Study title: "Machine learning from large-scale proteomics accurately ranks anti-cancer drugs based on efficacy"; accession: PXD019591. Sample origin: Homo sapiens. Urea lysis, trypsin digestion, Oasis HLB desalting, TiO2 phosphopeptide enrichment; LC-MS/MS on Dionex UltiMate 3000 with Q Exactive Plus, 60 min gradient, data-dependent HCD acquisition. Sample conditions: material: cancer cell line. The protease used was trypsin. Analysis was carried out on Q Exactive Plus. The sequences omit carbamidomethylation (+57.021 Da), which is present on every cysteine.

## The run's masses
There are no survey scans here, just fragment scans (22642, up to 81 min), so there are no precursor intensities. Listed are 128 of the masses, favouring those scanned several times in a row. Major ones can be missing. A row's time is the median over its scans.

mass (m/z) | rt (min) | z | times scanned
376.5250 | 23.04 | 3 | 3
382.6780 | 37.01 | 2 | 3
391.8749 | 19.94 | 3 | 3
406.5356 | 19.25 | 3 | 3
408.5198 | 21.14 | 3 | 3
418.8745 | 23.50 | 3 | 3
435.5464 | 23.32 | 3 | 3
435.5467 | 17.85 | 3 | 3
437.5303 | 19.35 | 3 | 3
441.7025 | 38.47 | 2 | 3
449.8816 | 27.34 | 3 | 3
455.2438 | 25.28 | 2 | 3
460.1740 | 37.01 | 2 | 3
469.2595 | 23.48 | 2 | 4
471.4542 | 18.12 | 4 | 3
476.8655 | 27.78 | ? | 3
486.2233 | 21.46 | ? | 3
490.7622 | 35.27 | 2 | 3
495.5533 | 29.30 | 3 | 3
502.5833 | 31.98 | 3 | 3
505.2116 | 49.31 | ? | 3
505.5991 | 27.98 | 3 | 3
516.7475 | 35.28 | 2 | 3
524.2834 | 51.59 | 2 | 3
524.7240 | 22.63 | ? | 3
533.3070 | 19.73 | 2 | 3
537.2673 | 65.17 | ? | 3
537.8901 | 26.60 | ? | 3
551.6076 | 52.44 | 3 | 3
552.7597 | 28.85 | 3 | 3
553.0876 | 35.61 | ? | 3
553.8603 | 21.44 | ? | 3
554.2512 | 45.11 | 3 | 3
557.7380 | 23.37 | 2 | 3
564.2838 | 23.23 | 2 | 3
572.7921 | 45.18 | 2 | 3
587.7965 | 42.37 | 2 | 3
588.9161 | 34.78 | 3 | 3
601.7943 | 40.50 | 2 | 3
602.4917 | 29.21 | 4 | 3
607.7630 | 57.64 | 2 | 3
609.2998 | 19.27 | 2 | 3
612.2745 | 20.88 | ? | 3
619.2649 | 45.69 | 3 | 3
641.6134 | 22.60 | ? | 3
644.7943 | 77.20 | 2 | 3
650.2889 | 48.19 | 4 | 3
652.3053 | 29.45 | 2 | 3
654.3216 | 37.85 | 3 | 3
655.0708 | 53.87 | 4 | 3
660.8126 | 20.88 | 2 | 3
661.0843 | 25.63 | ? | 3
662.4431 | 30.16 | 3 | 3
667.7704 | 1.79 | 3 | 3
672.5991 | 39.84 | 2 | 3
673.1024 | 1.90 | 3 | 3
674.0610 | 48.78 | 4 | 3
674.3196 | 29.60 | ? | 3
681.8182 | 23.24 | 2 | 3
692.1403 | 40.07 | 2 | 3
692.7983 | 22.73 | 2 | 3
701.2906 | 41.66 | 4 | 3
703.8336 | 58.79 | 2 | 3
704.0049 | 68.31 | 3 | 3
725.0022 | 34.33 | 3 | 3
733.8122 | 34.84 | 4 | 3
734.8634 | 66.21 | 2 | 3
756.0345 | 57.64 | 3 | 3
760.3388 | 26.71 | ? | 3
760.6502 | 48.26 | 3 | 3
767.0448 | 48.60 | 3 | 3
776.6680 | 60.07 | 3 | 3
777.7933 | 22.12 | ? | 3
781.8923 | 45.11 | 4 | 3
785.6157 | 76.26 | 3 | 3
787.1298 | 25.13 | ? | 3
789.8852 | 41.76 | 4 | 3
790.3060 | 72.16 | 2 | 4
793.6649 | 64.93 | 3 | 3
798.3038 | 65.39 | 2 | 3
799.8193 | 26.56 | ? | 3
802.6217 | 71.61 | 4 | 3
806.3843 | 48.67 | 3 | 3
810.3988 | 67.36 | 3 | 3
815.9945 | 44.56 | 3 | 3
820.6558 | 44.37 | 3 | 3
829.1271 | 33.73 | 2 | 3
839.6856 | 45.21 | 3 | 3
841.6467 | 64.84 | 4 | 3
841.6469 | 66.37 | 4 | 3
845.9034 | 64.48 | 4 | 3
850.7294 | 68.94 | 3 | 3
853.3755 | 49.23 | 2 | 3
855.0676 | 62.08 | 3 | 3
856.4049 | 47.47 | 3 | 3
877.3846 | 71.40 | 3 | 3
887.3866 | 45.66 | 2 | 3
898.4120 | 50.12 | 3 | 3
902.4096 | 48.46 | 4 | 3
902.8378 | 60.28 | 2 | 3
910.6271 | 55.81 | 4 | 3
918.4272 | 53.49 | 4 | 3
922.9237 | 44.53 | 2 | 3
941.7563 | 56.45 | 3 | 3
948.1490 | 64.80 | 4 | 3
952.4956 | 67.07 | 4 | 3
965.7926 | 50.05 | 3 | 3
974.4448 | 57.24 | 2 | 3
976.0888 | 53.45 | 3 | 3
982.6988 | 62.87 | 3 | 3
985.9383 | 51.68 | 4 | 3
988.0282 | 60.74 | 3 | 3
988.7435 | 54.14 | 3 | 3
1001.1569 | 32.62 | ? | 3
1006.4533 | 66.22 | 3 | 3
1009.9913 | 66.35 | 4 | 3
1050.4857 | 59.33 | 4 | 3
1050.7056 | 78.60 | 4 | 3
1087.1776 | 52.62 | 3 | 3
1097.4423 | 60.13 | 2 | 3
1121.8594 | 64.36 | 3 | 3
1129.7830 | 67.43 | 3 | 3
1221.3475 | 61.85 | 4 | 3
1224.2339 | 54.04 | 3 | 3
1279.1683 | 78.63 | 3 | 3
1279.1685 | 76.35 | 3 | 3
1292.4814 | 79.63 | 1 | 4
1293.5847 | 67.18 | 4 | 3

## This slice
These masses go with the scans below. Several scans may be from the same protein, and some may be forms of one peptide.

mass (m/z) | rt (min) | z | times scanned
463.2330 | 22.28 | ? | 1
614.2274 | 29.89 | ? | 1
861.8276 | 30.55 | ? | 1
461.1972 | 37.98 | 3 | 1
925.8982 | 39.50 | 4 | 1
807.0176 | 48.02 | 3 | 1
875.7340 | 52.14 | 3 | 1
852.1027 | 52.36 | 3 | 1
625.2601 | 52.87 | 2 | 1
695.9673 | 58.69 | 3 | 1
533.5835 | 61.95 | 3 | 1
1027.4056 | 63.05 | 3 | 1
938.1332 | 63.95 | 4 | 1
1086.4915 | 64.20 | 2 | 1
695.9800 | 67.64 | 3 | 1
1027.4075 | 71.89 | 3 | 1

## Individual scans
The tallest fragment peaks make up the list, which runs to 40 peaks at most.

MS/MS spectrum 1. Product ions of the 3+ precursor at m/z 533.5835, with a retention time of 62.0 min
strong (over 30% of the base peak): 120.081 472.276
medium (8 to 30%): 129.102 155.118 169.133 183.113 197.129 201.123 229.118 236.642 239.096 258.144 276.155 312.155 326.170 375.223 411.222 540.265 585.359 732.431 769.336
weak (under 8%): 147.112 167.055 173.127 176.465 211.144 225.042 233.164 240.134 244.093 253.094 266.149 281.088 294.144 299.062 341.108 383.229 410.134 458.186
Sequence: S[+79.9663]IEVENDFLPVEK
Reliability: firm, 99%
From: SH3 domain-containing kinase-binding protein 1 (SH3KBP1, Q96B97)
Peak labels: imm(F) (120.081), y1-H2O (129.102), y1 (147.112), PV-CO internal (169.133), b2-H3PO4 (183.113), PV internal (197.129), EV-CO internal (201.123), LP internal (211.144), EV internal (229.118), y4++ (236.642), EN internal (244.093), a2 (253.094), y2-H2O (258.144), y2 (276.155), b2 (281.088), b3-H3PO4 (312.155), PVE internal (326.170), y3 (375.223), b3 (410.134), b4-H3PO4 (411.222), VEND internal (458.186), y4 (472.276), b5-H3PO4 (540.265), y5 (585.359), y6 (732.431), b7-H3PO4 (769.336)

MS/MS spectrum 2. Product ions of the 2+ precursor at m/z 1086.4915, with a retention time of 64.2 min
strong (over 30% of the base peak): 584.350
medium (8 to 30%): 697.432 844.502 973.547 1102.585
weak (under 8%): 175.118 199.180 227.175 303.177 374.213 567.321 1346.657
Sequence: LLSS[+79.9663]ESEDEEEFIPLAQR
Reliability: speculative, 35%
Other possibilities: LLS[+79.9663]SESEDEEEFIPLAQR (speculative, 35%); LLSSES[+79.9663]EDEEEFIPLAQR (speculative, 25%)
From: Structure-specific endonuclease subunit EME1 (EME1, Q96AY2)
Peak labels (first sequence): y1 (175.118), a2 (199.180), b2 (227.175), y2 (303.177), y3 (374.213), y5-NH3 (567.321), y5 (584.350), y6 (697.432), y7 (844.502), y8 (973.547), y9 (1102.585), y11 (1346.657)

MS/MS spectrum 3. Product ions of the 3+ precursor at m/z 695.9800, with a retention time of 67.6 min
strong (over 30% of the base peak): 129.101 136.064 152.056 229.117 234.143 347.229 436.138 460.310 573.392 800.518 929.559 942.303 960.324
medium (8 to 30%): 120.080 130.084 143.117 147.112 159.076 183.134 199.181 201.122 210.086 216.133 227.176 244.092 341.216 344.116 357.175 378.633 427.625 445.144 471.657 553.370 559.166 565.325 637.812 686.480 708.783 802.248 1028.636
Sequence: S[+79.9663]NHS[+79.9663]AQDSAVENLLLLSK
Reliability: good, 95%
From: DNA-binding protein Ikaros (IKZF1, Q13422)
Peak labels: y1-H2O (129.101), y1-NH3 (130.084), y1 (147.112), SA internal (159.076), LL-CO internal (199.181), LS internal (201.122), y2-H2O (216.133), LL internal (227.176), VE internal (229.117), y2 (234.143), QD internal (244.092), NLL internal (341.216), b6-H3PO4++ (344.116), y3 (347.229), ENL internal (357.175), b8-H3PO4++ (445.144), y4 (460.310), b5-H3PO4 (559.166), y5 (573.392), y6 (686.480), y7 (800.518), b7-H3PO4 (802.248), y8 (929.559), b9-H3PO4 (960.324), y9 (1028.636)

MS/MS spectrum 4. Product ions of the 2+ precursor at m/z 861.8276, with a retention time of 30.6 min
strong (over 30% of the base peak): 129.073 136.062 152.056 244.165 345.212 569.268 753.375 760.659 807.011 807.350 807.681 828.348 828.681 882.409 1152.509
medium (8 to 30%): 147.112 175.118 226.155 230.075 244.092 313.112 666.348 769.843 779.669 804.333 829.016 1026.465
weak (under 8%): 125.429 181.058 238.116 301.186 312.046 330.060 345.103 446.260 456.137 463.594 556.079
Sequence: GADNDGS[+79.9663]GSESGYTTPK
Reliability: firm, 98%
From: FMR1-interacting protein NUFIP2 (NUFIP2, Q7Z417)
Peak labels: y1 (147.112), y2-H2O (226.155), b3 (244.092), y2 (244.165), DND internal (345.103), y3 (345.212), y4 (446.260), b5-NH3 (456.137), y6 (666.348), y7 (753.375), y8 (882.409), y10 (1026.465), y12-H3PO4 (1152.509)

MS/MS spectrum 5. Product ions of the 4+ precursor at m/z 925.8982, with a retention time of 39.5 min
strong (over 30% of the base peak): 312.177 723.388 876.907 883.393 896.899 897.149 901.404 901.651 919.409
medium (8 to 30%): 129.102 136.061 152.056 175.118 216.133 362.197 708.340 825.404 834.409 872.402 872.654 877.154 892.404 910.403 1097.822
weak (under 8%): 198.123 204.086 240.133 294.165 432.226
Sequence: KSSFNVSDVARPEAAGS[+79.9663]PPEEGGCTEGT[+79.9663]PAKDHR
Reliability: speculative, 15%
Other possibilities: KSS[+79.9663]FNVSDVARPEAAGS[+79.9663]PPEEGGCTEGTPAKDHR (speculative, 10%); KSSFNVS[+79.9663]DVARPEAAGS[+79.9663]PPEEGGCTEGTPAKDHR (speculative, 10%); KSSFNVS[+79.9663]DVARPEAAGSPPEEGGCTEGT[+79.9663]PAKDHR (speculative, 5%)
From: Rho GTPase-activating protein 45 (ARHGAP45, Q92619), if the peptide is right
Peak labels (first sequence): y1 (175.118), b2-H2O (198.123), b2 (216.133), y2-H2O (294.165), y2 (312.177), y6++ (362.197), b4-H2O (432.226), y6 (723.388), b17-H2O++ (883.393), b17++ (892.404), precursor-H3PO4++++ (901.404), precursor-H3PO4++++ iso1 (901.651), y17-H3PO4++ (910.403)

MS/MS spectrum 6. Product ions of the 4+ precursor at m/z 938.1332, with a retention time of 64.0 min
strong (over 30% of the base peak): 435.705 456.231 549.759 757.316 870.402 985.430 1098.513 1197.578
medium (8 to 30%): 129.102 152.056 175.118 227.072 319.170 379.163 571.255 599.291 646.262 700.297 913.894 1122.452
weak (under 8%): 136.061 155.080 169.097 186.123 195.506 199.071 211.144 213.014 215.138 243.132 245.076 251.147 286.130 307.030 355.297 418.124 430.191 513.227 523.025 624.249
Sequence: GKDETDS[+79.9663]PTVHLGLDS[+79.9663]DSES[+79.9663]ELVIDLGEDHSGR
Reliability: speculative, 30%
Other possibilities: GKDETDS[+79.9663]PTVHLGLDS[+79.9663]DS[+79.9663]ESELVIDLGEDHSGR (speculative, 25%); GKDETDS[+79.9663]PTVHLGLDSDS[+79.9663]ES[+79.9663]ELVIDLGEDHSGR (speculative, 25%)
From: MYND-type zinc finger-containing chromatin reader ZMYND8 (ZMYND8, Q9ULU4), if the peptide is right
Peak labels (first sequence): b2-NH3 (169.097), y1 (175.118), b2 (186.123), EL-CO internal (215.138), EL internal (243.132), DE internal (245.076), HL internal (251.147), y5++ (286.130), y3 (319.170), y7++ (379.163), b4 (430.191), y8++ (435.705), y4 (456.231), b5-H2O (513.227), y10++ (549.759), y5 (571.255), y11++ (599.291), b11++ (624.249), b6 (646.262), y6 (700.297), y7 (757.316), y8 (870.402), y9 (985.430), y10 (1098.513), y11 (1197.578)

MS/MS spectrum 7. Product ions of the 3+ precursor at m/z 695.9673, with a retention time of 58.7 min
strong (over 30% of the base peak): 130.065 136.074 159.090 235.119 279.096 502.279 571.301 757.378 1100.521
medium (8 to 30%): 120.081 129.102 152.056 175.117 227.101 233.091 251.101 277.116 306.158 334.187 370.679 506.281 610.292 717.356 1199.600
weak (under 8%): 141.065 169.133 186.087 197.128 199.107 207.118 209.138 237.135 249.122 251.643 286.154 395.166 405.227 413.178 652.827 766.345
Sequence: YDFEPHVSANAWS[+79.9663]PVMR
Reliability: firm, 99%
From: Rho GTPase-activating protein 45 (ARHGAP45, Q92619)
Peak labels: imm(F) (120.081), imm(Y) (136.074), imm(W) (159.090), PV-CO internal (169.133), y1 (175.117), AN internal (186.087), PV internal (197.128), EP-CO internal (199.107), HV-CO internal (209.138), EP internal (227.101), PH internal (235.119), HV internal (237.135), FE-CO internal (249.122), a2 (251.101), y4++ (251.643), FE internal (277.116), b2 (279.096), y5-H3PO4++ (286.154), y2 (306.158), PHV internal (334.187), b6++ (395.166), y3 (405.227), y4 (502.279), y5-H3PO4 (571.301), y13-H3PO4++ (717.356), y6-H3PO4 (757.378), y13++ (766.345), y10-H3PO4 (1100.521), y11-H3PO4 (1199.600)

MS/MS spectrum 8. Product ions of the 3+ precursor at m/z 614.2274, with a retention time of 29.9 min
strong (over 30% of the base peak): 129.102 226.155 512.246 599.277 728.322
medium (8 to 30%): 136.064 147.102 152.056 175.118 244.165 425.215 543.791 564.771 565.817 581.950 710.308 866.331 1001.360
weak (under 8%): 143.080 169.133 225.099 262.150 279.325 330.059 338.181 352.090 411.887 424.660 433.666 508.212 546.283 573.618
Sequence: S[+79.9663]TSSHGTDEMESSSYR
Reliability: speculative, 25%
Other possibilities: STS[+79.9663]SHGTDEMESSSYR (speculative, 20%); STSS[+79.9663]HGTDEMESSSYR (speculative, 20%); ST[+79.9663]SSHGTDEMESSSYR (speculative, 15%)
From: PHD finger protein 6 (PHF6, Q8IWS0), if the peptide is right
Peak labels (first sequence): y1 (175.118), SH internal (225.099), y2 (338.181), y3 (425.215), y4 (512.246), y5 (599.277), y6-H2O (710.308), y6 (728.322)

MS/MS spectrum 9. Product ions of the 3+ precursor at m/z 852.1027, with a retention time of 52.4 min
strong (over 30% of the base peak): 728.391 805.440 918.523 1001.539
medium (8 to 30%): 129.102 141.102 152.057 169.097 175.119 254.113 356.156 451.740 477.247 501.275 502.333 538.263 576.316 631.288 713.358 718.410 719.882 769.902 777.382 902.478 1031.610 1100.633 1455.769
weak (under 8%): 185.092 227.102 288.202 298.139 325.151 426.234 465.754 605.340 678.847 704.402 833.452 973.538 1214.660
Sequence: APEKPLHEVPSGNS[+79.9663]LLSSETILR
Reliability: firm, 98%
From: SH3 domain-containing kinase-binding protein 1 (SH3KBP1, Q96B97)
Peak labels: a2 (141.102), b2 (169.097), y1 (175.119), PS internal (185.092), PE internal (227.102), y2 (288.202), b3 (298.139), PSGN internal (356.156), b4 (426.234), b8++ (451.740), PLHE internal (477.247), b9++ (501.275), y4 (502.333), PLHEV internal (576.316), b13++ (678.847), b14-H3PO4++ (713.358), y6 (718.410), y14-H3PO4++ (728.391), b15-H3PO4++ (769.902), y14++ (777.382), y7 (805.440), b8 (902.478), y8 (918.523), b9 (1001.539), y9 (1031.610), y10-H3PO4 (1100.633), y14-H3PO4 (1455.769)

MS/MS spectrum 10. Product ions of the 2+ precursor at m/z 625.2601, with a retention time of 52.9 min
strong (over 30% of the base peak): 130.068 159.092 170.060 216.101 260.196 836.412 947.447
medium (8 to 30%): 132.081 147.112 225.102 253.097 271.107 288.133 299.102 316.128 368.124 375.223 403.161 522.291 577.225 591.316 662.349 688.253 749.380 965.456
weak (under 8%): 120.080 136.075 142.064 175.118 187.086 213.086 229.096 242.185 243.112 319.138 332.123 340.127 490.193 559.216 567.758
Sequence: WESSAS[+79.9663]FDLK
Reliability: firm, 98%
From: Rho guanine nucleotide exchange factor 18 (ARHGEF18, Q6ZSZ5)
Peak labels: imm(F) (120.080), y1 (147.112), imm(W) (159.092), y2-H2O (242.185), y2 (260.196), a2 (288.133), b2 (316.128), y3 (375.223), b3 (403.161), b4 (490.193), y4 (522.291), y5-H3PO4 (591.316), y6-H3PO4 (662.349), y7-H3PO4 (749.380), y8-H3PO4 (836.412), y9-H3PO4 (965.456)

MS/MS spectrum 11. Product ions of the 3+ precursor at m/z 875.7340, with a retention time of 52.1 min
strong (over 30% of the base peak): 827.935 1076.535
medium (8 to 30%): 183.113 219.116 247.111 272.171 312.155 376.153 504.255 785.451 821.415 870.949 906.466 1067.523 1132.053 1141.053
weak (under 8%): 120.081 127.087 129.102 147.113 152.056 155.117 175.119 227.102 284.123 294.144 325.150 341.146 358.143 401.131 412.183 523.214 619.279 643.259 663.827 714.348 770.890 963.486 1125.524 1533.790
Sequence: not identified

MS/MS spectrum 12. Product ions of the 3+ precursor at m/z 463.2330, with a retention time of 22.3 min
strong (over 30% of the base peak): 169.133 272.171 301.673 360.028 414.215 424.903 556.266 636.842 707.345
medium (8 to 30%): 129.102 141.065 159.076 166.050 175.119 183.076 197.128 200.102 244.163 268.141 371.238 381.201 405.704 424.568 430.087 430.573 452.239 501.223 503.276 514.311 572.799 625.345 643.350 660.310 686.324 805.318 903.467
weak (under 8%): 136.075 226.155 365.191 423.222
Sequence: QRPPS[+79.9663]VENRPK
Reliability: good, 90%
From: BAH and coiled-coil domain-containing protein 1 (BAHCC1, Q9P281)
Peak labels: y1-H2O (129.102), y2-H2O (226.155), y2 (244.163), b2-NH3 (268.141), b3-NH3 (365.191), precursor-H3PO4+++ (430.573), y9-H3PO4++ (503.276), y4 (514.311), y5-H2O (625.345), y5 (643.350)

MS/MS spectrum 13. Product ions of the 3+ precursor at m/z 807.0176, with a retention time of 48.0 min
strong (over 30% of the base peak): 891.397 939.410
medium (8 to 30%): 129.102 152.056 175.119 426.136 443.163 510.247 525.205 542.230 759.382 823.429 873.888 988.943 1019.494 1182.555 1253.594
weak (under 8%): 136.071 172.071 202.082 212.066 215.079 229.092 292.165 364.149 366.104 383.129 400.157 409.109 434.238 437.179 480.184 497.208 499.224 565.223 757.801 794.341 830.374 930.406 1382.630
Sequence: no peptide assigned

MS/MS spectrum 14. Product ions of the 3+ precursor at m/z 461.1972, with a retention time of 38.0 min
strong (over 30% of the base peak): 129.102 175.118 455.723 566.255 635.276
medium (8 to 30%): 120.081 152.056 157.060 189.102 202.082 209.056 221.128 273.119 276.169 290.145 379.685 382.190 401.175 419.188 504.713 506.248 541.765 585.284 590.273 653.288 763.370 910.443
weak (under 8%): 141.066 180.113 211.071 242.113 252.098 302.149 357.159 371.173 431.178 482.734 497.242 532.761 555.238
Sequence: NSATFKS[+79.9663]FEDR
Reliability: firm, 99%
From: Isoform 2 of Tumor protein D54 (TPD52L2, O43399-2) (or a close relative)
Peak labels: imm(F) (120.081), y1 (175.118), b2 (202.082), b3 (273.119), FK internal (276.169), y2 (290.145), y6-H3PO4++ (382.190), y3-H2O (401.175), y3 (419.188), y6++ (431.178), y7-H3PO4++ (455.723), y7++ (504.713), y8-H3PO4++ (506.248), y9-H3PO4++ (541.765), y8++ (555.238), y4 (566.255), y10-H3PO4++ (585.284), y5-H3PO4 (635.276), y6-H3PO4 (763.370), y7-H3PO4 (910.443)

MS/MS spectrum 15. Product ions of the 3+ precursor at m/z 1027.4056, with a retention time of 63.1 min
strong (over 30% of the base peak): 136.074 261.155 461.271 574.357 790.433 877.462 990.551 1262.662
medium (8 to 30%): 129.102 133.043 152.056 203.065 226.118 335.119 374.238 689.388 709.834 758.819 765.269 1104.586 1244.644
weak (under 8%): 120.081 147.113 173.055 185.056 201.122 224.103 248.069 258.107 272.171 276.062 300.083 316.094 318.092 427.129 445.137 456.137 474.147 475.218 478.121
Sequence: DSDCSSLCTSES[+79.9663]MDYGTNLSTDLSLNK
Reliability: speculative, 35%
Other possibilities: DSDCSSLCTS[+79.9663]ESMDYGTNLSTDLSLNK (speculative, 35%); DSDCSSLCT[+79.9663]SESMDYGTNLSTDLSLNK (speculative, 15%)
From: Serine/threonine-protein kinase 10 (STK10, O94804)
Peak labels (first sequence): y1-H2O (129.102), imm(C(cam)) (133.043), imm(Y) (136.074), y1 (147.113), b2-H2O (185.056), SL internal (201.122), b2 (203.065), CS internal (248.069), y2 (261.155), DC internal (276.062), b3-H2O (300.083), b3 (318.092), y3 (374.238), y4 (461.271), b4 (478.121), y5 (574.357), y6 (689.388), b7 (765.269), y7 (790.433), y8 (877.462), y9 (990.551), y10 (1104.586), y12-H2O (1244.644), y12 (1262.662)

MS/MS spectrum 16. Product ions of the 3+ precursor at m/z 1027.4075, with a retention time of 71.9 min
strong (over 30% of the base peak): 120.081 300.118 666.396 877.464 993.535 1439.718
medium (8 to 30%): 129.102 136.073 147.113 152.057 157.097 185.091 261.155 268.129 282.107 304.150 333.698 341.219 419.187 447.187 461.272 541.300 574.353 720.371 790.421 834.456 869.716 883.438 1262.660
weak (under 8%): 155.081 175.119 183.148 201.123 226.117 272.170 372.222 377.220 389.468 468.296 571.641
Sequence: DSDCS[+79.9663]SLCTSESMDYGTNLSTDLSLNK
Reliability: speculative, 20%
Other possibilities: DS[+79.9663]DCSSLCTSESMDYGTNLSTDLSLNK (speculative, 20%); DSDCSS[+79.9663]LCTSESMDYGTNLSTDLSLNK (speculative, 15%); DSDCSSLCTSESMDY[+79.9663]GTNLSTDLSLNK (speculative, 15%)
From: Serine/threonine-protein kinase 10 (STK10, O94804), if the peptide is right
Peak labels (first sequence): y1-H2O (129.102), imm(Y) (136.073), y1 (147.113), y2 (261.155), y4 (461.272), y5 (574.353), y7 (790.421), y8 (877.464), y12 (1262.660)

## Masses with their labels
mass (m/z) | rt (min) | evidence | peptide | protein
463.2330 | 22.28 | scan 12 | QRPPS[+79.9663]VENRPK | BAHCC1
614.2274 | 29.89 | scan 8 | S[+79.9663]TSSHGTDEMESSSYR (only a guess) | PHF6, if the peptide is right
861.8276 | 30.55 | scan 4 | GADNDGS[+79.9663]GSESGYTTPK | NUFIP2
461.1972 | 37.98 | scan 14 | NSATFKS[+79.9663]FEDR | TPD52L2 (or a close relative)
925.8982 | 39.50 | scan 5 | KSSFNVSDVARPEAAGS[+79.9663]PPEEGGCTEGT[+79.9663]PAKDHR (only a guess) | ARHGAP45, if the peptide is right
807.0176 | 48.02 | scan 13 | unknown | -
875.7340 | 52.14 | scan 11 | unknown | -
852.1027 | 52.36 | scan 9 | APEKPLHEVPSGNS[+79.9663]LLSSETILR | SH3KBP1
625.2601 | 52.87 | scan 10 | WESSAS[+79.9663]FDLK | ARHGEF18
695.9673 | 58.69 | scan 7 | YDFEPHVSANAWS[+79.9663]PVMR | ARHGAP45
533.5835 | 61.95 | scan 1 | S[+79.9663]IEVENDFLPVEK | SH3KBP1
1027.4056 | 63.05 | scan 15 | DSDCSSLCTSES[+79.9663]MDYGTNLSTDLSLNK (site uncertain) | STK10
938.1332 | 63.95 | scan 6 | GKDETDS[+79.9663]PTVHLGLDS[+79.9663]DSES[+79.9663]ELVIDLGEDHSGR (only a guess) | ZMYND8, if the peptide is right
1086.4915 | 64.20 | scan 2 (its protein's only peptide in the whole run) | LLSS[+79.9663]ESEDEEEFIPLAQR (site uncertain) | EME1 (rests on one peptide)
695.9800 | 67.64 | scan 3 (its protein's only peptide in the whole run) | S[+79.9663]NHS[+79.9663]AQDSAVENLLLLSK | IKZF1 (rests on one peptide)
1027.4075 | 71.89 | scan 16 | DSDCS[+79.9663]SLCTSESMDYGTNLSTDLSLNK (only a guess) | STK10, if the peptide is right

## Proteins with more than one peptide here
- Scans 1 and 9: 2 peptides of SH3 domain-containing kinase-binding protein 1 (SH3KBP1, Q96B97). These scans cover residues 69-91 and 230-242 of its 665 residues.